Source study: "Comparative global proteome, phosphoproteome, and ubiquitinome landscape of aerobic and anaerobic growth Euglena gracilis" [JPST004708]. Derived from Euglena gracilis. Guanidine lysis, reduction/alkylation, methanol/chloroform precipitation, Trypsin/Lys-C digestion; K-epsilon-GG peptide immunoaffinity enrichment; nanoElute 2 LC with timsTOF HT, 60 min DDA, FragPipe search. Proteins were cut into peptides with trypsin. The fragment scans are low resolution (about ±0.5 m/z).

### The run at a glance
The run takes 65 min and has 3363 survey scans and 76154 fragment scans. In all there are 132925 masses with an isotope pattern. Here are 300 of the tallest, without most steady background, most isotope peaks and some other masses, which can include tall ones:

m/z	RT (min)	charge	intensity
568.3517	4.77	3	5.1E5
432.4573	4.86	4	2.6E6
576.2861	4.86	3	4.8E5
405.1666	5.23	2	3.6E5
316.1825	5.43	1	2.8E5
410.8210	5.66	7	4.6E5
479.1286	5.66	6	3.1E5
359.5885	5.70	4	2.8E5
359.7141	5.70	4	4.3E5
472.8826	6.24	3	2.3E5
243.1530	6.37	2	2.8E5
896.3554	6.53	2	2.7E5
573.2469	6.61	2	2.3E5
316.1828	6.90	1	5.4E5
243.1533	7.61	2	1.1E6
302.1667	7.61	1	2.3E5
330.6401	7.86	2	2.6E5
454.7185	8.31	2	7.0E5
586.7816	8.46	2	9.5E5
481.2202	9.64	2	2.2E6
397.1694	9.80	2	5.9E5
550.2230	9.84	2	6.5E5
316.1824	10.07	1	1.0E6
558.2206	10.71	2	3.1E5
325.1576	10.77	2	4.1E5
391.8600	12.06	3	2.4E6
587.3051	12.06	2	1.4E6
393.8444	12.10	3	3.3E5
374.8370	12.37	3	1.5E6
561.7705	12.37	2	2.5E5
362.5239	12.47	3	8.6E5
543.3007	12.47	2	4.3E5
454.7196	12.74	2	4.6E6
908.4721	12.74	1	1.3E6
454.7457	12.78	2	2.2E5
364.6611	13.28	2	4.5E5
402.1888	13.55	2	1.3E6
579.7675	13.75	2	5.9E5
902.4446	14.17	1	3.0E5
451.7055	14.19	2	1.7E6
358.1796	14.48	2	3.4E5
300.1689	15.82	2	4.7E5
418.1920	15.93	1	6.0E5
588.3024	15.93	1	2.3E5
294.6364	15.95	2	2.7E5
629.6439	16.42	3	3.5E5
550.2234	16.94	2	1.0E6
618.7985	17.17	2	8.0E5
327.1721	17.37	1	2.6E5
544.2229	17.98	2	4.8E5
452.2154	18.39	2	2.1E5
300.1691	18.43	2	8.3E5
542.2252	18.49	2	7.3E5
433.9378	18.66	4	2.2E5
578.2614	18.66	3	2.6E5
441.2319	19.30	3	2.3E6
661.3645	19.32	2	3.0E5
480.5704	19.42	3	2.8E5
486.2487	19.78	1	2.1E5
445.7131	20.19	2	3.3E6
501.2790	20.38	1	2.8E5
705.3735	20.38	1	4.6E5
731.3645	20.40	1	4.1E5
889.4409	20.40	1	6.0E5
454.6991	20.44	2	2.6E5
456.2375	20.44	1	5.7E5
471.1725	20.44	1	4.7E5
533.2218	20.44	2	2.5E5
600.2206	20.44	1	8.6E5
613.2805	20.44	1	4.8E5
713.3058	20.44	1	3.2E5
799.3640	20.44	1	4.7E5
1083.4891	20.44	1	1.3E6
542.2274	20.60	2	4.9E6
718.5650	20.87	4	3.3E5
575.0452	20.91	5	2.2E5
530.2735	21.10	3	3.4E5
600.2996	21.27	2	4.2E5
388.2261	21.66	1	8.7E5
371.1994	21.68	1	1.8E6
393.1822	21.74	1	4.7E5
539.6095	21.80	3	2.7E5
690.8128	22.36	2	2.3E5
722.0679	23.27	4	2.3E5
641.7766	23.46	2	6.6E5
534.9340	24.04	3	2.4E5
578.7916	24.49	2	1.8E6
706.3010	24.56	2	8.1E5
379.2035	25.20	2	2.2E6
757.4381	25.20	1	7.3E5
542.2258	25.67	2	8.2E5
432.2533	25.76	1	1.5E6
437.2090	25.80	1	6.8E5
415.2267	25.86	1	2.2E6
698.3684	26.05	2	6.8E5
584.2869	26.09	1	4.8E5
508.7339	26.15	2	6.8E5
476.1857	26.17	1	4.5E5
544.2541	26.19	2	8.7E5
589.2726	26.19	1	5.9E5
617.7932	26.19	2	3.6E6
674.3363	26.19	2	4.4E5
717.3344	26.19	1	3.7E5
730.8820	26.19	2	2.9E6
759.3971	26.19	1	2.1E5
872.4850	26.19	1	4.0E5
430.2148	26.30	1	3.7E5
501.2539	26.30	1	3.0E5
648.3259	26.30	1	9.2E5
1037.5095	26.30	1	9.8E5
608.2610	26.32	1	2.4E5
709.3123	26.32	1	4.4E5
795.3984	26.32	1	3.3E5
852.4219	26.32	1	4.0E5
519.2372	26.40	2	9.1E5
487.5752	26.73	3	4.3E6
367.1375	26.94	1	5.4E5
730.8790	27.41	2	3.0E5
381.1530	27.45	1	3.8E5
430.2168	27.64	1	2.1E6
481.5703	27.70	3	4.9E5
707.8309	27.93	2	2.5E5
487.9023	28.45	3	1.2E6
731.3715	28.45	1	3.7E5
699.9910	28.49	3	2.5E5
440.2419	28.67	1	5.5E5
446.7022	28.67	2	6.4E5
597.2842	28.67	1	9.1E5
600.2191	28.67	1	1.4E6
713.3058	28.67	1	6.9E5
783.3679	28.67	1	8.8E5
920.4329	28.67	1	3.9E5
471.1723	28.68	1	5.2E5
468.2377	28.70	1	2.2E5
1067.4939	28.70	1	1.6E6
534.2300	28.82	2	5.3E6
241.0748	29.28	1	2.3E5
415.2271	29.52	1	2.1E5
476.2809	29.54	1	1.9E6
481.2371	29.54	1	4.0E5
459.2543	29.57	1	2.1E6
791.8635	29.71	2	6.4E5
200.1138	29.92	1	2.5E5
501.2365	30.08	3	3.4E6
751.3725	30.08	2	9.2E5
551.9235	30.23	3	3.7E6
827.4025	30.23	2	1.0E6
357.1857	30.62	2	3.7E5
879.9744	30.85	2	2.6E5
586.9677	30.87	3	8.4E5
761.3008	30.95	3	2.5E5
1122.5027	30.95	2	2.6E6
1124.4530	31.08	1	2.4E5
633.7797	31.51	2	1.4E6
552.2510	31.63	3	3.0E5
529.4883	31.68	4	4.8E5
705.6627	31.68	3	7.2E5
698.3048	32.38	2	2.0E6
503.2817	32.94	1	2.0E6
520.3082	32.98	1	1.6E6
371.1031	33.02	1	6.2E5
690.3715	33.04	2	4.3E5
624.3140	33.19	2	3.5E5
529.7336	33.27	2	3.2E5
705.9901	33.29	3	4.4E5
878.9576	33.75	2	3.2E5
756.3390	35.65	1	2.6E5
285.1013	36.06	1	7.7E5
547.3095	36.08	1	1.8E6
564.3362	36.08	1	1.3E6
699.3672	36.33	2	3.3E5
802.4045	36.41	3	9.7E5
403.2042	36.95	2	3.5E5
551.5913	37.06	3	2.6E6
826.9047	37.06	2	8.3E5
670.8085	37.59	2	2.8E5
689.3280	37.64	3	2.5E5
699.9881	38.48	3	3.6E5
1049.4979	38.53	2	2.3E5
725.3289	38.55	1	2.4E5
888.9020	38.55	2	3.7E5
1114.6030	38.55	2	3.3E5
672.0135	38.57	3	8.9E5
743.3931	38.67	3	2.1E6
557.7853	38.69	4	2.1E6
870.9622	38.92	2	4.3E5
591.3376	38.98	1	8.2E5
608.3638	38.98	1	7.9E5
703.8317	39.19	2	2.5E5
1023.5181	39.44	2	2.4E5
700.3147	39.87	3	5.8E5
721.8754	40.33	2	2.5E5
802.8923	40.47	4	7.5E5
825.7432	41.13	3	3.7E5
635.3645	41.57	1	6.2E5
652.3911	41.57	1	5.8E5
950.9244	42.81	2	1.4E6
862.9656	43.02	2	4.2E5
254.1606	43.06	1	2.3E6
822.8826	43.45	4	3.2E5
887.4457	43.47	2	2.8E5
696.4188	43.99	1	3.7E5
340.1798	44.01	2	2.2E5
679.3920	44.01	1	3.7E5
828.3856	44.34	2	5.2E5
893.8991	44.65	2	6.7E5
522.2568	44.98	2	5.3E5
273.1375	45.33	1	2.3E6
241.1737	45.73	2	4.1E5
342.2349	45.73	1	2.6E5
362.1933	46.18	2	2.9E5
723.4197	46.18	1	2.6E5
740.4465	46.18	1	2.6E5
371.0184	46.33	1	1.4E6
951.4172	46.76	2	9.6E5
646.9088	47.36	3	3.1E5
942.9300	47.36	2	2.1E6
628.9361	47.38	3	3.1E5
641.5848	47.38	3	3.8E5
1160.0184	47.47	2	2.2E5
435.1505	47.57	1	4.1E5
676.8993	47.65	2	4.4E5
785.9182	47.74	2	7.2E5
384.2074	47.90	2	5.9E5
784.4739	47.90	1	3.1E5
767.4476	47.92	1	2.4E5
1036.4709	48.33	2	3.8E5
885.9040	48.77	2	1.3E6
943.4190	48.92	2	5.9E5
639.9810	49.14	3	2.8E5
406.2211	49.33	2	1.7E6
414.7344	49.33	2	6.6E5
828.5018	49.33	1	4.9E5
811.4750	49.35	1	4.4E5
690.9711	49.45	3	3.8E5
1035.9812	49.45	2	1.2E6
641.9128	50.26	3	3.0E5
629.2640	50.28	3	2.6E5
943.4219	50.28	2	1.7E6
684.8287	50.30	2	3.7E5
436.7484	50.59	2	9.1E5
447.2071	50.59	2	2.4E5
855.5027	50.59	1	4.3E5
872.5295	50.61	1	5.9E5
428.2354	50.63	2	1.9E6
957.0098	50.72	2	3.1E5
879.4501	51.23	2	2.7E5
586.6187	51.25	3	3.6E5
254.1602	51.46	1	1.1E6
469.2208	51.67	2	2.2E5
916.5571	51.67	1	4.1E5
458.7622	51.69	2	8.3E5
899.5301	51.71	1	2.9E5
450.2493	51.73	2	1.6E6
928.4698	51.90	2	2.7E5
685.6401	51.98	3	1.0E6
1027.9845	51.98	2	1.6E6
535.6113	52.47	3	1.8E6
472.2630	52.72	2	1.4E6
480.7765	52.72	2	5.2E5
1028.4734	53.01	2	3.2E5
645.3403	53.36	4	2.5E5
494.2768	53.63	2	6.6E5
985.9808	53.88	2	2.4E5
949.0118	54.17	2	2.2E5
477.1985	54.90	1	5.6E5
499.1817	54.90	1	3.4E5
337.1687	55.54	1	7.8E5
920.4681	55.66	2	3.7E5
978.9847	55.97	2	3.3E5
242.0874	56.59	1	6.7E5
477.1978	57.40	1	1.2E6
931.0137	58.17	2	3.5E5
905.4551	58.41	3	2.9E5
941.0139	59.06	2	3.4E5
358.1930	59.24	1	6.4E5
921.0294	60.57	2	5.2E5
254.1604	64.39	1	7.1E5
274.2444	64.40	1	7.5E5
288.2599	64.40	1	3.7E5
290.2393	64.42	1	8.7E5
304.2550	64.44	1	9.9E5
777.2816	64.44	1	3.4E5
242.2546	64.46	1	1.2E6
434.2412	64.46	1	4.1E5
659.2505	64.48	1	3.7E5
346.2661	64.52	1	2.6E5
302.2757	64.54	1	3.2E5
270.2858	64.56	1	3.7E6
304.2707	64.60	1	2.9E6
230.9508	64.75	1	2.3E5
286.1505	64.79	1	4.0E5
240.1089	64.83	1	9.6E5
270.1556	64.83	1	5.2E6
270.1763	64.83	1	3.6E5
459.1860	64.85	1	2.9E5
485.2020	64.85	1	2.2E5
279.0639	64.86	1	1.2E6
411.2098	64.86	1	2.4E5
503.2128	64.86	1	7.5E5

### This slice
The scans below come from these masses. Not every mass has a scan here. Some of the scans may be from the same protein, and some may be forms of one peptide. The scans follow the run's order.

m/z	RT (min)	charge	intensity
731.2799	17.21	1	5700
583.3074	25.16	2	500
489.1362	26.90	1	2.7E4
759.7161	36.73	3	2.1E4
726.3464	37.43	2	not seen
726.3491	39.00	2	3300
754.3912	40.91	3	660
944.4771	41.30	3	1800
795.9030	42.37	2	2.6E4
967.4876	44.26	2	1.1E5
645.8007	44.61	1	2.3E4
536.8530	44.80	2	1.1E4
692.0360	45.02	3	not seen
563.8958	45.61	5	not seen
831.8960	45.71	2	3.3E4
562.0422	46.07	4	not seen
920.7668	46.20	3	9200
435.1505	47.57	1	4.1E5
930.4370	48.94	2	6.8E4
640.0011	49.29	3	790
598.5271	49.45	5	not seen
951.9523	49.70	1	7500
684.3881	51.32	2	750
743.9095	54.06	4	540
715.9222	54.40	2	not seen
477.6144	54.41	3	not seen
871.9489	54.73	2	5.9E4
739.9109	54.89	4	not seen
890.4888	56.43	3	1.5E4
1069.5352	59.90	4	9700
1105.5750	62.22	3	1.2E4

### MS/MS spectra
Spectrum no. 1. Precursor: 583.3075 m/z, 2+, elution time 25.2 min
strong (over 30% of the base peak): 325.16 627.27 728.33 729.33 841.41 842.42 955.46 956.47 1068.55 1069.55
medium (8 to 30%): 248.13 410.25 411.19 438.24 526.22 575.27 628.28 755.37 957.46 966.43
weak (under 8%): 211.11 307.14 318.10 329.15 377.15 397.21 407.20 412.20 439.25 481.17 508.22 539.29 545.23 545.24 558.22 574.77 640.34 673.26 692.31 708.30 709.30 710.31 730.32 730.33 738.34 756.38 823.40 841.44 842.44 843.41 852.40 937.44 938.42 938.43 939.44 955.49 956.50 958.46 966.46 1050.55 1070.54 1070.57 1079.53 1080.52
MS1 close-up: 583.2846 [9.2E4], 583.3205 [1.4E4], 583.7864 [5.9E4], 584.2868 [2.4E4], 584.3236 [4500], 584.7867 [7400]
Peptide matches: {"PLNLTTDYTK": 0.99}
Protein: Chloroplast light-harvesting complex I protein Lhca1 (A4QPI5, Euglena gracilis)
Identified fragments: 211.11 -> b2, 248.13 -> y2, 307.14 -> b3-H2O, 325.16 -> b3, 410.25 -> a4, 411.19 -> y3, 412.20 -> y3 M+1, 438.24 -> b4, 508.22 -> y4-H2O, 526.22 -> y4, 539.29 -> b5, 575.27 -> parent-NH3++, 627.27 -> y5, 628.28 -> y5 M+1, 640.34 -> b6, 728.33 -> y6, 729.33 -> y6 M+1, 738.34 -> b7-NH3, 755.37 -> b7, 756.38 -> b7 M+1, 823.40 -> y7-H2O, 841.41 -> y7, 937.44 -> y8-H2O, 938.43 -> y8-NH3, 955.46 -> y8, 1050.55 -> y9-H2O, 1068.55 -> y9

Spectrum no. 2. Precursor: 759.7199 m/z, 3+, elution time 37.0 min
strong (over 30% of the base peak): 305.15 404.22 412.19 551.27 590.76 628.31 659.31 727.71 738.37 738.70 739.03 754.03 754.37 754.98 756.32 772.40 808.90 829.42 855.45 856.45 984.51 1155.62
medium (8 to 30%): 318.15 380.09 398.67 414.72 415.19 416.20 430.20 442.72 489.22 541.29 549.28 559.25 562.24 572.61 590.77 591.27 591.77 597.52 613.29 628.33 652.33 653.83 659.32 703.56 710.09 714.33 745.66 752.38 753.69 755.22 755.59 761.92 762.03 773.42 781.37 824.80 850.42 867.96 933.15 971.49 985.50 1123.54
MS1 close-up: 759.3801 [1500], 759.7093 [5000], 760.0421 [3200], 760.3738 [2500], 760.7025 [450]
Peptide matches: {"NGRLAM(ox)IGM(ox)FGLEVQSHVTGK": 0.99}
Protein: Chloroplast light-harvesting complex I protein Lhca1 (A4QPI5, Euglena gracilis)
Identified fragments: 305.15 -> y3, 404.22 -> y4, 415.19 -> b8++, 541.29 -> y5, 549.28 -> y10++, 562.24 -> b10++, 590.76 -> b11++, 613.29 -> y17+++, 628.31 -> y6, 659.31 -> b6, 752.38 -> b14-H2O++, 756.32 -> y7, 772.40 -> b7, 773.42 -> b7 M+1, 829.42 -> b8, 855.45 -> y8, 856.45 -> y8 M+1, 984.51 -> y9, 985.50 -> y9 M+1, 1123.54 -> b10

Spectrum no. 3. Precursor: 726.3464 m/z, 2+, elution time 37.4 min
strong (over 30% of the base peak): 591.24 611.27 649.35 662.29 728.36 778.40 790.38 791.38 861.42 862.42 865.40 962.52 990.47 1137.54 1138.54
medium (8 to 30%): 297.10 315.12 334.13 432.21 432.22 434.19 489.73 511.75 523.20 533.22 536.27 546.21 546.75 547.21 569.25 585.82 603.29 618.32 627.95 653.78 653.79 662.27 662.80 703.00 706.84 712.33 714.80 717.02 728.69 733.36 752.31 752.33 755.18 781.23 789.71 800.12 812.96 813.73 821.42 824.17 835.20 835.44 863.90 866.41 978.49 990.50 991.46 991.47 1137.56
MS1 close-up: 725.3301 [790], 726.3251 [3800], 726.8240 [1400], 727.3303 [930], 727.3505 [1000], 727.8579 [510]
Peptide matches: {"GAWFEAGDSVDGLK": 0.99}
Protein: Chloroplast light-harvesting complex I protein Lhca1 (A4QPI5, Euglena gracilis)
Identified fragments: 297.10 -> b3-H2O, 315.12 -> b3, 432.21 -> y4, 434.19 -> a4, 569.25 -> y11++, 591.24 -> b5, 618.32 -> y6, 662.29 -> b6, 733.36 -> y7, 790.38 -> y8, 791.38 -> y8 M+1, 861.42 -> y9, 862.42 -> y9 M+1, 990.47 -> y10, 1137.54 -> y11

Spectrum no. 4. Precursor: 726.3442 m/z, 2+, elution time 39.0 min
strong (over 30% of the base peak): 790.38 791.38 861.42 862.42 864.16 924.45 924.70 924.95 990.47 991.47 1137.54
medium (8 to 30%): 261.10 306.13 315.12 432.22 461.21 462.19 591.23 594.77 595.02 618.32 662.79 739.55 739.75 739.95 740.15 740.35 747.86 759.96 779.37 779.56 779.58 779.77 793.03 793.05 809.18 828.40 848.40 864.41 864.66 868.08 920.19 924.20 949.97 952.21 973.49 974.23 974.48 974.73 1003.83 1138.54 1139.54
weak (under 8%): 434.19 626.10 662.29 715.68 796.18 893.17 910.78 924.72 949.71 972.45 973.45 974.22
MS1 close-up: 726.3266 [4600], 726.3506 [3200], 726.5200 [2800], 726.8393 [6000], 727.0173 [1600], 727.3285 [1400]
Same precursor as scan 3, but 2 min later. Recurring here: scan 3's b5, b6, y4, y6, y8, y9, y10 and y11.
Peptide matches: {"GAWFEAGDSVDGLK": 0.90}
Protein: Chloroplast light-harvesting complex I protein Lhca1 (A4QPI5, Euglena gracilis)
Identified fragments: 315.12 -> b3, 432.22 -> y4, 434.19 -> a4, 462.19 -> b4, 591.23 -> b5, 618.32 -> y6, 662.29 -> b6, 790.38 -> y8, 791.38 -> y8 M+1, 861.42 -> y9, 862.42 -> y9 M+1, 972.45 -> y10-H2O, 973.45 -> y10-NH3, 990.47 -> y10, 991.47 -> y10 M+1, 1137.54 -> y11, 1138.54 -> y11 M+1

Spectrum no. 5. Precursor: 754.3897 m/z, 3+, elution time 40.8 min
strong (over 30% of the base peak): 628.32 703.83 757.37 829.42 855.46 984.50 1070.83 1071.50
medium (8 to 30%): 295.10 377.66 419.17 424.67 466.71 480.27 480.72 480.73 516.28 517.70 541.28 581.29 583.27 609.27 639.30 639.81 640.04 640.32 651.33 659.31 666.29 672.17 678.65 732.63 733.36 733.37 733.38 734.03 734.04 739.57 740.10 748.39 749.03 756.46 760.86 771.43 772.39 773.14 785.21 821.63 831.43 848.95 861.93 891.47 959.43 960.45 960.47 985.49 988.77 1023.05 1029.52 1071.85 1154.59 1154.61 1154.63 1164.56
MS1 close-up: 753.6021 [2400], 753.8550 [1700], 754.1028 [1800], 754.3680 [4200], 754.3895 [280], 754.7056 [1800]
Relative to scan 2, the neutral mass is about 15.99 Da lighter. Shared peaks include scan 2's b6, b7, b8, y5, y6, y7, y8 and y9.
Peptide matches: {"NGRLAM(ox)IGMFGLEVQSHVTGK": 0.98}
Protein: Chloroplast light-harvesting complex I protein Lhca1 (A4QPI5, Euglena gracilis)
Identified fragments: 480.72 -> b9++, 541.28 -> y5, 628.32 -> y6, 639.30 -> b12++, 651.33 -> y12++, 659.31 -> b6, 703.83 -> b13++, 748.39 -> parent-H2O+++, 756.46 -> y7, 772.39 -> b7, 829.42 -> b8, 855.46 -> y8, 960.47 -> b9, 984.50 -> y9, 985.49 -> y9 M+1, 1029.52 -> b19++, 1154.61 -> y11, 1164.56 -> b11

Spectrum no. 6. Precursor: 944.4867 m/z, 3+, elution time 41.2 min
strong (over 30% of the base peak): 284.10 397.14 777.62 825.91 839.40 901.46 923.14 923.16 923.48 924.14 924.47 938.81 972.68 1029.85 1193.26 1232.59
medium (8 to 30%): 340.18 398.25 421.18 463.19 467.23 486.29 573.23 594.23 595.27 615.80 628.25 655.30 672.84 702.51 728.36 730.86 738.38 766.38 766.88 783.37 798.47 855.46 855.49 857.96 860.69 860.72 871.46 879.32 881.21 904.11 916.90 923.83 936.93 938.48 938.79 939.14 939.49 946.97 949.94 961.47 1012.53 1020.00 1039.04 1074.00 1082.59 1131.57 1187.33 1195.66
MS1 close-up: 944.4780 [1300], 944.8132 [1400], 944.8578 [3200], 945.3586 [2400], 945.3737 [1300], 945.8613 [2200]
Compared with scan 2, the neutral mass is about 554.30 Da heavier. Recurring here: scan 2's y6 and y8. Moved by the same mass, divided by the ion's charge: that scan's b10++ to 839.40 (b15++ here).
Peptide matches: {"EAEIKNGRLAMIGM(ox)FGLEVQSHVTGK": 0.55, "EAEIKNGRLAM(ox)IGMFGLEVQSHVTGK": 0.35}
The fragments leave the site open.
Protein: Chloroplast light-harvesting complex I protein Lhca1 (A4QPI5, Euglena gracilis)
Identified fragments for the leading candidate: 628.25 -> y6, 738.38 -> y7-H2O, 766.38 -> b14++, 839.40 -> b15++, 855.46 -> y8, 901.46 -> y25+++, 938.81 -> parent-H2O+++, 1074.00 -> y20++, 1082.59 -> b10, 1131.57 -> y21++

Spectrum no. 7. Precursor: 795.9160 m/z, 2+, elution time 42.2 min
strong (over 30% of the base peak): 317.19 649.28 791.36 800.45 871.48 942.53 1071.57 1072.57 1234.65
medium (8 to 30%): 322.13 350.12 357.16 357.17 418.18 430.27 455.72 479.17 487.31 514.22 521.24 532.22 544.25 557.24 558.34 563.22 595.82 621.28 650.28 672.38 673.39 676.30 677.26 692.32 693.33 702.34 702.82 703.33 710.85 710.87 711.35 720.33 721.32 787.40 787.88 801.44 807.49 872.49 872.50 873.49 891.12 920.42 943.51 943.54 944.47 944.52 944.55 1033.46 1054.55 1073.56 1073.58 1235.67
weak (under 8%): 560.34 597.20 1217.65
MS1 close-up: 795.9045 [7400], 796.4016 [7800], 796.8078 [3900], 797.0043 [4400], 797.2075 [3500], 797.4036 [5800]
Peptide matches: {"GIWYEAAQNAGIGLK": 0.99}
Protein: Chloroplast light-harvesting complex I protein Lhca1 (A4QPI5, Euglena gracilis)
Identified fragments: 317.19 -> y3, 357.17 -> b3, 430.27 -> y4, 487.31 -> y5, 558.34 -> y6, 621.28 -> a5, 649.28 -> b5, 650.28 -> b5 M+1, 672.38 -> y7, 673.39 -> y7 M+1, 692.32 -> a6, 702.34 -> b6-H2O, 710.85 -> y13++, 720.33 -> b6, 791.36 -> b7, 800.45 -> y8, 801.44 -> y8 M+1, 871.48 -> y9, 872.49 -> y9 M+1, 942.53 -> y10, 943.51 -> y10 M+1, 1033.46 -> b9, 1054.55 -> y11-NH3, 1071.57 -> y11, 1072.57 -> y11 M+1, 1217.65 -> y12-NH3, 1234.65 -> y12, 1235.67 -> y12 M+1

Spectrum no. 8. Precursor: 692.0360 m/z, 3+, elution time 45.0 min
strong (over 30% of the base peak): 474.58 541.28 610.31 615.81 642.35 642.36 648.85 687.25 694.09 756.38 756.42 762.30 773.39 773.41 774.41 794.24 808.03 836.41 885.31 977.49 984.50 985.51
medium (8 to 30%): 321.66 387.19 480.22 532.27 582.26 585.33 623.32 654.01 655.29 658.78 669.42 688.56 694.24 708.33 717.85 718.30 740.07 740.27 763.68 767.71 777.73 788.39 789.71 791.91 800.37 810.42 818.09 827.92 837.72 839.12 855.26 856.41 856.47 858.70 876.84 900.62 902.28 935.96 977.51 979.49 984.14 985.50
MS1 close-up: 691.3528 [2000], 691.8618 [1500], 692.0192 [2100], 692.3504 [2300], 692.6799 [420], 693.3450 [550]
Relative to scan 5, the neutral mass is about 187.06 Da lighter. Shared peaks include that scan's y5, y7 and y9. Moved by the same mass, divided by the ion's charge: that scan's b7 to 585.33 (b5 here), b8 to 642.35 (b6 here), b9 to 773.41 (b7 here), b11 to 977.49 (b9 here), b13++ to 610.31 (b11++ here).
Peptide matches: {"RLAMIGMFGLEVQSHVTGK": 0.98}
Protein: Chloroplast light-harvesting complex I protein Lhca1 (A4QPI5, Euglena gracilis)
Identified fragments: 321.66 -> b6++, 387.19 -> y4-NH3 or b7++, 541.28 -> y5, 585.33 -> b5, 610.31 -> b11++, 642.35 -> b6, 756.38 -> y7, 767.71 -> b14++, 773.41 -> b7, 774.41 -> b7 M+1, 836.41 -> b15++, 885.31 -> b16++, 935.96 -> b17++, 977.49 -> b9, 984.50 -> y9, 985.50 -> y9 M+1

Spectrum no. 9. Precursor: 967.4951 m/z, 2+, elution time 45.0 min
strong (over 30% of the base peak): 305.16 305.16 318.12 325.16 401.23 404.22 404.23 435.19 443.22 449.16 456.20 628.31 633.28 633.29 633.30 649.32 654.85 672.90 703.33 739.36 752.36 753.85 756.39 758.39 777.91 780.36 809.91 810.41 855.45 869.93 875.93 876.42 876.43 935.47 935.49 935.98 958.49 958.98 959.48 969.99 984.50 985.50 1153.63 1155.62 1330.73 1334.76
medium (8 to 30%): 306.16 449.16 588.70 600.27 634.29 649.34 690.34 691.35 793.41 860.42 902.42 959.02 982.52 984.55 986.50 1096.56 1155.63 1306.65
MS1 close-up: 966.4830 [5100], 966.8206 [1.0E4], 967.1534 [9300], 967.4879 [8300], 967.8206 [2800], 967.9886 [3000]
Relative to scan 5, this peptide measures about 327.17 Da lighter. Recurring here: scan 5's y6, y7, y8 and y9. Shifted by that mass: scan 5's b9 to 633.29 (b6 here).
Peptide matches: {"LAMIGM(ox)FGLEVQSHVTGK": 0.98}
Protein: Chloroplast light-harvesting complex I protein Lhca1 (A4QPI5, Euglena gracilis)
Identified fragments: 305.16 -> y3, 404.22 -> y4, 628.31 -> y6, 633.29 -> b6, 756.39 -> y7, 780.36 -> b7, 809.91 -> y15++, 855.45 -> y8, 958.49 -> parent-H2O++, 984.50 -> y9, 1306.65 -> b12

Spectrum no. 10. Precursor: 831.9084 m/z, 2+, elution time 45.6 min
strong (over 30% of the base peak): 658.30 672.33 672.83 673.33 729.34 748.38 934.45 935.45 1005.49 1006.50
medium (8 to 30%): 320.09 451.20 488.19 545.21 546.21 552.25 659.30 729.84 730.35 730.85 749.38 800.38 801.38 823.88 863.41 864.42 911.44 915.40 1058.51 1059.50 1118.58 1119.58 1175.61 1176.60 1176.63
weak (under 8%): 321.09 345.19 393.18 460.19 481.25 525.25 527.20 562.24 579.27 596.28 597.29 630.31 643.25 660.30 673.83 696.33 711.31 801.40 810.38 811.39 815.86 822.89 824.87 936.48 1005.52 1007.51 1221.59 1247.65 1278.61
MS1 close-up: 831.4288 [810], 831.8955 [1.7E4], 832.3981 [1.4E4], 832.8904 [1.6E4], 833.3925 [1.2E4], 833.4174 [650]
Peptide matches: {"GFDPAGLAADPVTFER": 0.99}
Protein: Chloroplast light-harvesting complex I protein Lhca1 (A4QPI5, Euglena gracilis)
Identified fragments: 320.09 -> b3, 451.20 -> y3, 460.19 -> a5, 488.19 -> b5, 527.20 -> b6-H2O, 545.21 -> b6, 552.25 -> y4, 579.27 -> y11-H2O++, 630.31 -> a7, 658.30 -> b7, 659.30 -> b7 M+1, 672.33 -> y13++, 711.31 -> b8-H2O, 729.34 -> b8, 729.84 -> y14++, 748.38 -> y6, 749.38 -> y6 M+1, 800.38 -> b9, 801.38 -> b9 M+1, 822.89 -> parent-H2O++, 823.88 -> parent-NH3++, 863.41 -> y7, 864.42 -> y7 M+1, 915.40 -> b10, 934.45 -> y8, 1005.49 -> y9, 1118.58 -> y10, 1119.58 -> y10 M+1, 1175.61 -> y11, 1176.60 -> y11 M+1

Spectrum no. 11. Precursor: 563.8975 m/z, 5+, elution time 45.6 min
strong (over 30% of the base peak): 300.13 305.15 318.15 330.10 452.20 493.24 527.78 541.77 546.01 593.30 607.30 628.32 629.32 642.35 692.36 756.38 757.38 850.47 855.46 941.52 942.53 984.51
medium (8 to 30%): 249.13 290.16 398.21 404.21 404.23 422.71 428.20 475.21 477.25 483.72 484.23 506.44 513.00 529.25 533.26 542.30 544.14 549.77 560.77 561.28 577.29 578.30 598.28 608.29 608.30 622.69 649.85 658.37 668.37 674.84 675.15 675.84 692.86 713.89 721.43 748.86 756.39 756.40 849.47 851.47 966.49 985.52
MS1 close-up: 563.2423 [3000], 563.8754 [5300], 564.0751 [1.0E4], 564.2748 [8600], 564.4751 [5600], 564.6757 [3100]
Compared with scan 2, this peptide measures about 538.31 Da heavier. The peaks in common include scan 2's y3, y4, y6, y7, y8 and y9.
Peptide matches: {"EAEIKNGRLAMIGMFGLEVQSHVTGK": 0.99}
Protein: Chloroplast light-harvesting complex I protein Lhca1 (A4QPI5, Euglena gracilis)
Identified fragments: 305.15 -> y3, 330.10 -> b3, 404.23 -> y4, 428.20 -> y8++, 506.44 -> b9++, 541.77 -> b10++, 607.30 -> b11++, 628.32 -> y6, 692.86 -> b13++, 756.38 -> y7, 855.46 -> y8, 966.49 -> y9-H2O, 984.51 -> y9, 985.52 -> y9 M+1

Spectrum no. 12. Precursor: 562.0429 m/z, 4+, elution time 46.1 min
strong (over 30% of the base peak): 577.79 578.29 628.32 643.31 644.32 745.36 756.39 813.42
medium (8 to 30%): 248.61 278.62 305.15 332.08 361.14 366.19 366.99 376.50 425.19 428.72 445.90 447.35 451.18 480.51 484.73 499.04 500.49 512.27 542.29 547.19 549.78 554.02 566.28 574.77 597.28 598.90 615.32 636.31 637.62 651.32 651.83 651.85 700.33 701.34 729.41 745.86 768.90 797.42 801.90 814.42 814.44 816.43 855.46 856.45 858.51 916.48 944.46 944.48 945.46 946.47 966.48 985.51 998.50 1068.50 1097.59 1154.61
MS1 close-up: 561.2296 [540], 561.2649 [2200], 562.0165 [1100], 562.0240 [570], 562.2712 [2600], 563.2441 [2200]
Against scan 5, this peptide measures about 16.00 Da lighter. Recurring here: that scan's y6, y8, y11 and y12++. Shifted by that mass: that scan's b6 to 643.31, b8 to 813.42, b9 to 944.46.
Peptide matches: {"NGRLAMIGMFGLEVQSHVTGK": 0.99}
Protein: Chloroplast light-harvesting complex I protein Lhca1 (A4QPI5, Euglena gracilis)
Identified fragments: 305.15 -> y3, 512.27 -> b5, 549.78 -> y10++, 574.77 -> b11++, 578.29 -> y11++, 628.32 -> y6, 643.31 -> b6, 644.32 -> b6 M+1, 651.32 -> y12++, 745.36 -> y14++ or b14++, 756.39 -> y7 or b7, 801.90 -> y15++, 813.42 -> b8, 814.42 -> b8 M+1, 855.46 -> y8, 856.45 -> y8 M+1, 916.48 -> a9, 944.46 -> b9, 966.48 -> y9-H2O, 1097.59 -> y10, 1154.61 -> y11

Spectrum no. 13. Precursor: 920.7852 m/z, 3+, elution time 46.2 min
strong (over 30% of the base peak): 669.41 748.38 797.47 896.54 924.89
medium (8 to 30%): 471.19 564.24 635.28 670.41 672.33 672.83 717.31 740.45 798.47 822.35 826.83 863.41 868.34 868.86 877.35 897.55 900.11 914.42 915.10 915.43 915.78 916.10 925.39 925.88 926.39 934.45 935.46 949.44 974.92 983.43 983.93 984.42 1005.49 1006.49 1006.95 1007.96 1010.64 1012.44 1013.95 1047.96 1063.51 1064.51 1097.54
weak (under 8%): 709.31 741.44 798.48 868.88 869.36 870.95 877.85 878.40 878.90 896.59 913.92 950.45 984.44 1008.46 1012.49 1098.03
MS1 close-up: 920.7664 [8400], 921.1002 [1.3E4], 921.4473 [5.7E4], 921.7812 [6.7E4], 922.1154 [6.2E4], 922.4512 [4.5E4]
Against scan 10, the neutral mass is about 1097.53 Da heavier. Shared peaks include scan 10's y6, y7, y8, y9 and y13++.
Peptide matches: {"YLTGEAYGDKGFDPAGLAADPVTFER": 0.90}
Protein: Chloroplast light-harvesting complex I protein Lhca1 (A4QPI5, Euglena gracilis)
Identified fragments: 564.24 -> b5, 635.28 -> b6, 672.83 -> y13++, 748.38 -> y6, 863.41 -> y7, 913.92 -> b18++, 915.10 -> parent-H2O+++, 934.45 -> y8, 949.44 -> b19++, 1005.49 -> y9, 1006.49 -> y9 M+1, 1006.95 -> b20++, 1063.51 -> y20++

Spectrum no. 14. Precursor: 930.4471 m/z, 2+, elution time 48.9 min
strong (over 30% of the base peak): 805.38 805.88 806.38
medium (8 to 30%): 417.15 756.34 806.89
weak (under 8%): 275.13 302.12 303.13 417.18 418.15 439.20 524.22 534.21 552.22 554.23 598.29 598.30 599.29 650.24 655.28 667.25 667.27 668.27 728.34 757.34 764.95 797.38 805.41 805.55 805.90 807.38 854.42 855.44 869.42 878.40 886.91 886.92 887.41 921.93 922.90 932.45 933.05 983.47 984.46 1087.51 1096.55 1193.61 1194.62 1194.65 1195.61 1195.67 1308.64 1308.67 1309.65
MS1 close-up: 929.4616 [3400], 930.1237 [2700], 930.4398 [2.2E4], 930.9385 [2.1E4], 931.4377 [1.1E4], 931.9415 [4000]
Peptide matches: {"SYPGFDPLNLTTDYTR": 0.90}
Protein: Chloroplast light-harvesting complex I protein Lhca1 (A4QPI5, Euglena gracilis)
Identified fragments: 439.20 -> y3, 534.21 -> b5-H2O, 552.22 -> b5, 667.25 -> b6, 756.34 -> y6, 757.34 -> y6 M+1, 805.38 -> y14++, 869.42 -> y7, 887.41 -> y15++, 983.47 -> y8, 984.46 -> y8 M+1, 1193.61 -> y10, 1194.62 -> y10 M+1, 1308.67 -> y11, 1309.65 -> y11 M+1

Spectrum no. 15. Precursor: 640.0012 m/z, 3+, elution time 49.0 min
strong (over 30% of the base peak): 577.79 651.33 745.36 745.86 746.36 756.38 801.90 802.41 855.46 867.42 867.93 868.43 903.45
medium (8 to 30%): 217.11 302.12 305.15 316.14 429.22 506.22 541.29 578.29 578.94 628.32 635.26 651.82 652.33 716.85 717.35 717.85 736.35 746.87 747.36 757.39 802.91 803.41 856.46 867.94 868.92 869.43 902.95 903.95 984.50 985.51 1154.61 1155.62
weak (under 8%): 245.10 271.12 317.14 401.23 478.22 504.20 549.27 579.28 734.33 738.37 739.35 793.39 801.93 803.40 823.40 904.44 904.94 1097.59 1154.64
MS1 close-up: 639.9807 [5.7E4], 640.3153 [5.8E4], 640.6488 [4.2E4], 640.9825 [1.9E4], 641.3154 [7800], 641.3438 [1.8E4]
Against scan 9, the neutral mass is about 15.99 Da lighter. The peaks in common include scan 9's y3, y6, y7, y8 and y9. Moved by the same mass, divided by the ion's charge: scan 9's y15++ to 801.90.
Peptide matches: {"LAMIGMFGLEVQSHVTGK": 0.99}
Protein: Chloroplast light-harvesting complex I protein Lhca1 (A4QPI5, Euglena gracilis)
Identified fragments: 271.12 -> y5++, 305.15 -> y3, 316.14 -> b3, 401.23 -> a4, 429.22 -> b4, 478.22 -> y13+++, 541.29 -> y5, 549.27 -> y10++, 577.79 -> y11++, 628.32 -> y6, 651.33 -> y12++, 716.85 -> y13++, 736.35 -> a7 or y14-H2O++, 738.37 -> y7-H2O, 745.36 -> y14++, 756.38 -> y7, 757.39 -> y7 M+1, 801.90 -> y15++, 855.46 -> y8, 856.46 -> y8 M+1, 867.93 -> y16++, 903.45 -> y17++, 984.50 -> y9, 1097.59 -> y10, 1154.61 -> y11

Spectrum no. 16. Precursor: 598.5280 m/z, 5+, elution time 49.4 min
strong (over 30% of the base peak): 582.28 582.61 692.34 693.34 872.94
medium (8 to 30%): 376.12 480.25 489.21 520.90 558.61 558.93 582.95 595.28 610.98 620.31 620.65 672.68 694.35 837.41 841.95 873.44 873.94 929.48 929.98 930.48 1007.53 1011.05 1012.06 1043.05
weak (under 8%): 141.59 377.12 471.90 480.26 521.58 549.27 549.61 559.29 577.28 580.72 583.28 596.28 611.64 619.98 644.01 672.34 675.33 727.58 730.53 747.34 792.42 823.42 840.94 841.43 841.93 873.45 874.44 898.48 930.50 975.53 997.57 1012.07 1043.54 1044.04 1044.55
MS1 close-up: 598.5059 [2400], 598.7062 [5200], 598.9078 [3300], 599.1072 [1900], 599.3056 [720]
Peptide matches: {"M(ox)RIAEVYHGRLAM(ox)LAIVGALVPDYLGK": 0.90}
Protein: Chloroplast light-harvesting complex I protein Lhca1 (A4QPI5, Euglena gracilis)
Identified fragments: 480.25 -> y4, 558.61 -> b14+++, 577.28 -> y5-H2O, 582.61 -> b15+++, 595.28 -> y5, 596.28 -> y5 M+1, 620.31 -> b16+++, 675.33 -> y6-NH3, 692.34 -> y6, 693.34 -> y6 M+1, 837.41 -> b14++ or b23+++, 872.94 -> b15++, 929.98 -> b16++, 975.53 -> y9, 1007.53 -> b18++, 1043.05 -> b19++

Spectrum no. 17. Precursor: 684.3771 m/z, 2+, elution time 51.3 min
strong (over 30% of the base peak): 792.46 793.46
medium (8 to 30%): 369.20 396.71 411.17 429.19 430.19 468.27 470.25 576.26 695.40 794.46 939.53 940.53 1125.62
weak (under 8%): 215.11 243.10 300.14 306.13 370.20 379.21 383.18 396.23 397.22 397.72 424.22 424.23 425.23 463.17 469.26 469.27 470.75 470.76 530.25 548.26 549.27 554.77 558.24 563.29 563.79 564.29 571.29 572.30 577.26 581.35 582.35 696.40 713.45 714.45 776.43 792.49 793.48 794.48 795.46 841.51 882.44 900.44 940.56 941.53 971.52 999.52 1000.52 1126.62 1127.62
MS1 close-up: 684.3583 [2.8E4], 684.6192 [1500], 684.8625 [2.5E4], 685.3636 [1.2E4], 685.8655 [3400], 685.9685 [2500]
Peptide matches: {"ELWFPNIVPPR": 0.99}
Protein: Chloroplast light-harvesting complex I protein Lhca1 (A4QPI5, Euglena gracilis)
Identified fragments: 215.11 -> a2, 243.10 -> b2, 369.20 -> y3, 370.20 -> y3 M+1, 396.71 -> y7++, 411.17 -> b3-H2O, 429.19 -> b3, 430.19 -> b3 M+1, 468.27 -> y4, 469.26 -> y4 M+1, 470.25 -> y8++, 548.26 -> a4, 558.24 -> b4-H2O, 576.26 -> b4, 581.35 -> y5, 582.35 -> y5 M+1, 695.40 -> y6, 792.46 -> y7, 882.44 -> b7-H2O, 900.44 -> b7, 939.53 -> y8, 940.53 -> y8 M+1, 999.52 -> b8, 1000.52 -> b8 M+1, 1125.62 -> y9, 1126.62 -> y9 M+1

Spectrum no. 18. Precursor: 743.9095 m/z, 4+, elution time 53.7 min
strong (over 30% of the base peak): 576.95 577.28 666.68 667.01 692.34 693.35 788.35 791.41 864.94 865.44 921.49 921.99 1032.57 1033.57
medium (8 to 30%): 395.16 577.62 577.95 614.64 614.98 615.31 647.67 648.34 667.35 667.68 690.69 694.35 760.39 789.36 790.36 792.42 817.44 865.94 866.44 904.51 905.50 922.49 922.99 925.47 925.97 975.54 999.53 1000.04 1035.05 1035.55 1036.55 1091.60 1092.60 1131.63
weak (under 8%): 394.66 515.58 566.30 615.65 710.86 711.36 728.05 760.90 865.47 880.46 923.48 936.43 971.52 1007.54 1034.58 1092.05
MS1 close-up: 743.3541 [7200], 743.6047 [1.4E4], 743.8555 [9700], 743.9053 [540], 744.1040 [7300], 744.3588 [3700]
Peptide matches: {"MRIAEVYHGRLAM(ox)LAIVGALVPDYLGK": 0.45, "M(ox)RIAEVYHGRLAMLAIVGALVPDYLGK": 0.45}
The fragments leave the site open.
Protein: Chloroplast light-harvesting complex I protein Lhca1 (A4QPI5, Euglena gracilis)
Identified fragments for the leading candidate: 566.30 -> y11++, 577.28 -> b15+++ or y5-H2O, 614.98 -> b16+++, 667.01 -> b18+++, 692.34 -> y6, 693.35 -> y6 M+1, 788.35 -> y15++, 791.41 -> y7, 792.42 -> y7 M+1, 864.94 -> b15++, 880.46 -> y17++, 904.51 -> y8, 905.50 -> y8 M+1, 921.99 -> b16++, 975.54 -> y9, 999.53 -> b18++, 1032.57 -> y10, 1033.57 -> y10 M+1, 1035.05 -> b19++, 1091.60 -> b20++, 1131.63 -> y11

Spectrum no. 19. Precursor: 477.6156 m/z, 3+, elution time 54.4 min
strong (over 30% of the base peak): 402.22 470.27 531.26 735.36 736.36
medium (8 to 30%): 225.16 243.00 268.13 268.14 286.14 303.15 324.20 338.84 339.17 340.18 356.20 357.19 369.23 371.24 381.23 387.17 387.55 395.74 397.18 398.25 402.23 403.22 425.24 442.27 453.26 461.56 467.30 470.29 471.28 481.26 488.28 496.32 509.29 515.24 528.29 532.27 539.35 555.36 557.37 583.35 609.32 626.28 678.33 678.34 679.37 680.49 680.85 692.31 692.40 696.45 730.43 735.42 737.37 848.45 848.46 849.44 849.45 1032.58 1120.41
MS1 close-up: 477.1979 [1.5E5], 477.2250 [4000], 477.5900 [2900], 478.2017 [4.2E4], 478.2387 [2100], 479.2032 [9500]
Peptide matches: {"LALTALLGFEVQR": 0.99}
Protein: Chloroplast light-harvesting complex I protein Lhca1 (A4QPI5, Euglena gracilis)
Identified fragments: 286.14 -> y2-NH3, 303.15 -> y2, 371.24 -> a4, 381.23 -> b4-H2O, 402.22 -> y3, 470.27 -> b5, 481.26 -> y8++, 515.24 -> b10++, 531.26 -> y4, 532.27 -> y4 M+1, 583.35 -> b6, 678.33 -> y5, 696.45 -> b7, 735.36 -> y6, 848.45 -> y7, 1032.58 -> y9

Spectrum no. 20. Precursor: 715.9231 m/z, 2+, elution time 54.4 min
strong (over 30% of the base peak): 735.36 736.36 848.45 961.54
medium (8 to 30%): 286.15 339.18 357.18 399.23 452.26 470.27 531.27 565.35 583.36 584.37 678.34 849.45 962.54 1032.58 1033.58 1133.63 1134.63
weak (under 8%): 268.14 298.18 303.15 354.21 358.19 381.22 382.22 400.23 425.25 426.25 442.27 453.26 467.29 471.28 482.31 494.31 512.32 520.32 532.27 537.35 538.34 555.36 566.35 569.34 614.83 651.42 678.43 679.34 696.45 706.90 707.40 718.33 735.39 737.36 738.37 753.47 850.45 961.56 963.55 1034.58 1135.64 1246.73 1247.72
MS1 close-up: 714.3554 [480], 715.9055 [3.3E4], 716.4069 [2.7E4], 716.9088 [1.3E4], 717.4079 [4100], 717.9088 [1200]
The same neutral mass as scan 19, at another charge and at about the same time. Shared peaks include scan 19's b6, b7, y2, y4, y5, y6, y7 and y9.
Peptide matches: {"LALTALLGFEVQR": 0.99}
Protein: Chloroplast light-harvesting complex I protein Lhca1 (A4QPI5, Euglena gracilis)
Identified fragments: 286.15 -> y2-NH3, 298.18 -> b3, 303.15 -> y2, 381.22 -> b4-H2O, 399.23 -> b4, 400.23 -> b4 M+1, 442.27 -> a5, 452.26 -> b5-H2O, 470.27 -> b5, 471.28 -> b5 M+1, 531.27 -> y4, 532.27 -> y4 M+1, 555.36 -> a6, 565.35 -> b6-H2O, 566.35 -> b6-H2O M+1, 583.36 -> b6, 584.37 -> b6 M+1, 678.34 -> y5, 696.45 -> b7, 706.90 -> parent-H2O++, 718.33 -> y6-NH3, 735.36 -> y6, 753.47 -> b8, 848.45 -> y7, 849.45 -> y7 M+1, 961.54 -> y8, 1032.58 -> y9, 1033.58 -> y9 M+1, 1133.63 -> y10, 1134.63 -> y10 M+1, 1246.73 -> y11

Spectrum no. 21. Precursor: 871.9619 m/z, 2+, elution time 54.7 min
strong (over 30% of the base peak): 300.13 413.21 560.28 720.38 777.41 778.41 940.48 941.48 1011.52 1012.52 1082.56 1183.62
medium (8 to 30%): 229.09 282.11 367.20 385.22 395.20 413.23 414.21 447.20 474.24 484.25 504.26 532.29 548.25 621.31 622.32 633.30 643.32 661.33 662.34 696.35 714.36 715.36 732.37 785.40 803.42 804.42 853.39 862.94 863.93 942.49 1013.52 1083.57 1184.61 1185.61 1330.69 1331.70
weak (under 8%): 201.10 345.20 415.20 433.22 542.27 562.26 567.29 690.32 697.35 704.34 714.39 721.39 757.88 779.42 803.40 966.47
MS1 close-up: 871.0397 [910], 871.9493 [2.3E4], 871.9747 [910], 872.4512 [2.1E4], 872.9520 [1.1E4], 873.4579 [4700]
Peptide matches: {"EVAIFTAAYGVFEVAR": 0.99}
Protein: Chloroplast light-harvesting complex I protein Lhca1 (A4QPI5, Euglena gracilis)
Identified fragments: 201.10 -> a2, 229.09 -> b2, 282.11 -> b3-H2O, 300.13 -> b3, 345.20 -> y3, 385.22 -> a4, 395.20 -> b4-H2O, 413.21 -> b4, 474.24 -> y4, 532.29 -> a5, 542.27 -> b5-H2O, 560.28 -> b5, 621.31 -> y5, 633.30 -> a6, 643.32 -> b6-H2O, 661.33 -> b6, 662.34 -> b6 M+1, 704.34 -> a7, 714.36 -> b7-H2O, 720.38 -> y6, 721.39 -> y6 M+1, 732.37 -> b7, 757.88 -> y14++, 777.41 -> y7, 778.41 -> y7 M+1, 785.40 -> b8-H2O, 803.42 -> b8, 862.94 -> parent-H2O++, 940.48 -> y8, 941.48 -> y8 M+1, 966.47 -> b9, 1011.52 -> y9, 1012.52 -> y9 M+1, 1082.56 -> y10, 1083.57 -> y10 M+1, 1183.62 -> y11, 1184.61 -> y11 M+1, 1330.69 -> y12, 1331.70 -> y12 M+1

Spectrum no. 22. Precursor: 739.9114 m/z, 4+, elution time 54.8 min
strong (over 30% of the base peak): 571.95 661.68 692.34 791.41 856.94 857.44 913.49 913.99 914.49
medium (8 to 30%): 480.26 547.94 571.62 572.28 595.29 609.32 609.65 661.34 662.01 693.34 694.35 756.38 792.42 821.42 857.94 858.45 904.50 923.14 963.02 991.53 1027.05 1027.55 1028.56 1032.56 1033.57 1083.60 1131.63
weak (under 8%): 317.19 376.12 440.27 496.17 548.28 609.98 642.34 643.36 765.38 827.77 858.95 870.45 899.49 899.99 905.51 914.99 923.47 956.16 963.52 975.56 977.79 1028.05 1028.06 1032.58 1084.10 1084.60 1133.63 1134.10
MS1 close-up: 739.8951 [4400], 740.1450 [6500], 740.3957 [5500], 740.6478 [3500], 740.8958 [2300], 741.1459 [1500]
Compared with scan 16, this peptide measures about 31.99 Da lighter. Recurring here: that scan's y4, y5, y6 and y9. Shifted by that mass, divided by the ion's charge: that scan's b15++ to 856.94, b15+++ to 571.95, b16+++ to 609.65, b18++ to 991.53.
Peptide matches: {"MRIAEVYHGRLAMLAIVGALVPDYLGK": 0.90}
Protein: Chloroplast light-harvesting complex I protein Lhca1 (A4QPI5, Euglena gracilis)
Identified fragments: 317.19 -> y3, 480.26 -> y4, 571.95 -> b15+++, 595.29 -> y5, 609.65 -> b16+++, 661.68 -> b18+++, 692.34 -> y6, 693.34 -> y6 M+1, 791.41 -> y7, 792.42 -> y7 M+1, 821.42 -> b14++, 856.94 -> b15++, 904.50 -> y8, 905.51 -> y8 M+1, 913.49 -> b16++, 963.02 -> b17++, 975.56 -> y9, 991.53 -> b18++, 1027.55 -> b19++, 1032.56 -> y10, 1083.60 -> b20++, 1131.63 -> y11

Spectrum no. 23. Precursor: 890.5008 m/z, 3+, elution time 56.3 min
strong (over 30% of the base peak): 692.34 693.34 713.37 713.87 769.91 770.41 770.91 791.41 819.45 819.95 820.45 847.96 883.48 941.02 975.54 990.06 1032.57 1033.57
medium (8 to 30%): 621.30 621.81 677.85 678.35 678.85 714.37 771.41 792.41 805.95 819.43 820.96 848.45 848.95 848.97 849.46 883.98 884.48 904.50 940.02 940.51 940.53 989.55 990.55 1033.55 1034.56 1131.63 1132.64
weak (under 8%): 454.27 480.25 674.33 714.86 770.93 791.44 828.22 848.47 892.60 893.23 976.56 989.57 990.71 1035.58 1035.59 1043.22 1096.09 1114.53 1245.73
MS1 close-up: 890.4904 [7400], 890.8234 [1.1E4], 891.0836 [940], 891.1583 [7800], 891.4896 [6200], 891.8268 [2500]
Against scan 22, this peptide measures about 287.14 Da lighter. Recurring here: that scan's y4, y6, y7, y8, y9, y10 and y11. Shifted by that mass, divided by the ion's charge: that scan's b14++ to 677.85 (b12++ here), b15++ to 713.87 (b13++ here), b16++ to 769.91 (b14++ here), b17++ to 819.45 (b15++ here), b18++ to 847.96 (b16++ here).
Peptide matches: {"IAEVYHGRLAMLAIVGALVPDYLGK": 0.90}
Protein: Chloroplast light-harvesting complex I protein Lhca1 (A4QPI5, Euglena gracilis)
Identified fragments: 480.25 -> y4, 674.33 -> y6-H2O, 677.85 -> b12++, 692.34 -> y6, 713.87 -> b13++, 769.91 -> b14++, 770.41 -> b7, 791.41 -> y7, 819.45 -> b15++, 847.96 -> b16++, 883.48 -> b17++, 904.50 -> y8, 940.02 -> b18++, 975.54 -> y9, 976.56 -> y9 M+1, 990.06 -> b19++, 1032.57 -> y10, 1033.55 -> y10 M+1, 1096.09 -> b21++, 1114.53 -> y11-NH3, 1131.63 -> y11, 1132.64 -> y11 M+1

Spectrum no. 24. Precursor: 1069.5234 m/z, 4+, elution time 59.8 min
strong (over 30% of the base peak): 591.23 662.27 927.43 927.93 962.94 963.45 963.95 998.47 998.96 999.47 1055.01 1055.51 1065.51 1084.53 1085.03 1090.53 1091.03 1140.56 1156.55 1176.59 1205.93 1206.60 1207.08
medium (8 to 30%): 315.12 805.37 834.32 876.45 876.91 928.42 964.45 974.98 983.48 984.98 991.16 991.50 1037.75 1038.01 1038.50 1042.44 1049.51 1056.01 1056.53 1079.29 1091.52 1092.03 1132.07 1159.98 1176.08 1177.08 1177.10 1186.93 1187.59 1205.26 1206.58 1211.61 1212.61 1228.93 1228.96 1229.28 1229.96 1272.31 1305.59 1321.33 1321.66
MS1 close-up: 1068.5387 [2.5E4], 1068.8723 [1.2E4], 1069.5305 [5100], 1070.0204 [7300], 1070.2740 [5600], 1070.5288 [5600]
Against scan 3, the neutral mass is about 2823.39 Da heavier. Recurring here: that scan's b3, b5 and b6.
Peptide matches: {"GAWFEAGDSVDGLKLGFITMAIAAPTEYWRGQGGFNWQK": 0.90}
Protein: Chloroplast light-harvesting complex I protein Lhca1 (A4QPI5, Euglena gracilis)
Identified fragments: 315.12 -> b3, 591.23 -> b5, 662.27 -> b6, 834.32 -> b8, 927.43 -> y15++, 962.94 -> y16++, 983.48 -> b19++, 991.16 -> y26+++, 998.47 -> y17++, 1055.01 -> y18++, 1084.53 -> b21++, 1090.53 -> y19++, 1140.56 -> b22++, 1156.55 -> y20++, 1176.08 -> b23++, 1206.60 -> y21++, 1211.61 -> b24++, 1229.28 -> y34+++, 1272.31 -> y35+++ or b36+++, 1305.59 -> b13, 1321.33 -> y36+++

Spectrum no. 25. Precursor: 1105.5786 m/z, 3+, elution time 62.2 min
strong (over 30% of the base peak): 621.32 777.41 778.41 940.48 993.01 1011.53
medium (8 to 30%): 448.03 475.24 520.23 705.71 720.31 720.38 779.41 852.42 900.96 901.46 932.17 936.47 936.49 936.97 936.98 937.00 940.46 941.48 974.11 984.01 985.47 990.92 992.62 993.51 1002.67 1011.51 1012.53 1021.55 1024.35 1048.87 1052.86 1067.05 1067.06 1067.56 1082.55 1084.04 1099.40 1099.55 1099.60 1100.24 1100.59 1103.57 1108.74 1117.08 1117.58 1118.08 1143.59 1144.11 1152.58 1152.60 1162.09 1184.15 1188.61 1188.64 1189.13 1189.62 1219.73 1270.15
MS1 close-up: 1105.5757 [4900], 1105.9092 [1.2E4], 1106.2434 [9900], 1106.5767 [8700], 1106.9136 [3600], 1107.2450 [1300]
Compared with scan 21, this peptide measures about 1571.80 Da heavier. The peaks in common include that scan's y5, y6, y7, y8, y9 and y10.
Peptide matches: {"GIWYEAAQNAGIGLKEVAIFTAAYGVFEVAR": 0.99}
Protein: Chloroplast light-harvesting complex I protein Lhca1 (A4QPI5, Euglena gracilis)
Identified fragments: 520.23 -> b4, 621.32 -> y5, 720.38 -> y6, 777.41 -> y7, 778.41 -> y7 M+1, 900.96 -> b17++, 936.97 -> b18++, 940.48 -> y8, 941.48 -> y8 M+1, 992.62 -> y18++, 993.51 -> y9-H2O or b19++, 1011.53 -> y9, 1012.53 -> y9 M+1, 1021.55 -> y19++, 1067.05 -> b20++, 1082.55 -> y10, 1099.60 -> parent-H2O+++, 1117.58 -> b21++, 1143.59 -> b22-H2O++ or b11-H2O, 1152.60 -> b22++, 1188.61 -> b23++, 1270.15 -> b24++

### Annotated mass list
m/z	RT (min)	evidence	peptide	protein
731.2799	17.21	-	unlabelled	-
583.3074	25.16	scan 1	PLNLTTDYTK	Chloroplast light-harvesting complex I protein Lhca1 (A4QPI5)
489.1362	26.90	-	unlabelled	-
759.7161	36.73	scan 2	NGRLAM(ox)IGM(ox)FGLEVQSHVTGK	Chloroplast light-harvesting complex I protein Lhca1 (A4QPI5)
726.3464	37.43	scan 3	GAWFEAGDSVDGLK	Chloroplast light-harvesting complex I protein Lhca1 (A4QPI5)
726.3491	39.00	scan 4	GAWFEAGDSVDGLK	Chloroplast light-harvesting complex I protein Lhca1 (A4QPI5)
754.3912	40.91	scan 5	NGRLAM(ox)IGMFGLEVQSHVTGK	Chloroplast light-harvesting complex I protein Lhca1 (A4QPI5)
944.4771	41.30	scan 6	EAEIKNGRLAMIGM(ox)FGLEVQSHVTGK (site uncertain)	Chloroplast light-harvesting complex I protein Lhca1 (A4QPI5)
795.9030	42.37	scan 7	GIWYEAAQNAGIGLK	Chloroplast light-harvesting complex I protein Lhca1 (A4QPI5)
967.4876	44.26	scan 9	LAMIGM(ox)FGLEVQSHVTGK	Chloroplast light-harvesting complex I protein Lhca1 (A4QPI5)
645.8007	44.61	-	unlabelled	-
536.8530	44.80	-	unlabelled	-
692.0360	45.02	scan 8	RLAMIGMFGLEVQSHVTGK	Chloroplast light-harvesting complex I protein Lhca1 (A4QPI5)
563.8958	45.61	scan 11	EAEIKNGRLAMIGMFGLEVQSHVTGK	Chloroplast light-harvesting complex I protein Lhca1 (A4QPI5)
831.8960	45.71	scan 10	GFDPAGLAADPVTFER	Chloroplast light-harvesting complex I protein Lhca1 (A4QPI5)
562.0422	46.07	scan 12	NGRLAMIGMFGLEVQSHVTGK	Chloroplast light-harvesting complex I protein Lhca1 (A4QPI5)
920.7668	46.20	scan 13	YLTGEAYGDKGFDPAGLAADPVTFER	Chloroplast light-harvesting complex I protein Lhca1 (A4QPI5)
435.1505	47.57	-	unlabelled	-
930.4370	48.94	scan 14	SYPGFDPLNLTTDYTR	Chloroplast light-harvesting complex I protein Lhca1 (A4QPI5)
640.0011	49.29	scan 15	LAMIGMFGLEVQSHVTGK	Chloroplast light-harvesting complex I protein Lhca1 (A4QPI5)
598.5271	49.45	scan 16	M(ox)RIAEVYHGRLAM(ox)LAIVGALVPDYLGK	Chloroplast light-harvesting complex I protein Lhca1 (A4QPI5)
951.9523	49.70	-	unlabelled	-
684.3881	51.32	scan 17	ELWFPNIVPPR	Chloroplast light-harvesting complex I protein Lhca1 (A4QPI5)
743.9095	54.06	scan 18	MRIAEVYHGRLAM(ox)LAIVGALVPDYLGK (site uncertain)	Chloroplast light-harvesting complex I protein Lhca1 (A4QPI5)
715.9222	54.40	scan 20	LALTALLGFEVQR	Chloroplast light-harvesting complex I protein Lhca1 (A4QPI5)
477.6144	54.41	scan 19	LALTALLGFEVQR	Chloroplast light-harvesting complex I protein Lhca1 (A4QPI5)
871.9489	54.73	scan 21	EVAIFTAAYGVFEVAR	Chloroplast light-harvesting complex I protein Lhca1 (A4QPI5)
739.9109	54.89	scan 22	MRIAEVYHGRLAMLAIVGALVPDYLGK	Chloroplast light-harvesting complex I protein Lhca1 (A4QPI5)
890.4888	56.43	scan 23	IAEVYHGRLAMLAIVGALVPDYLGK	Chloroplast light-harvesting complex I protein Lhca1 (A4QPI5)
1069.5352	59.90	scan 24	GAWFEAGDSVDGLKLGFITMAIAAPTEYWRGQGGFNWQK	Chloroplast light-harvesting complex I protein Lhca1 (A4QPI5)
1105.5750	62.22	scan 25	GIWYEAAQNAGIGLKEVAIFTAAYGVFEVAR	Chloroplast light-harvesting complex I protein Lhca1 (A4QPI5)

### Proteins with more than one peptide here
- Scans 1, 2, 3, 4, 5, 6, 7, 8, 9, 10, 11, 12, 13, 14, 15, 16, 17, 18, 19, 20, 21, 22, 23, 24 and 25: 17 peptides of Chloroplast light-harvesting complex I protein Lhca1 (A4QPI5, Euglena gracilis). These scans cover residues 387-444, 461-470, 479-491, 599-637, 643-658, 719-755 and 844-869 of its 1081 residues.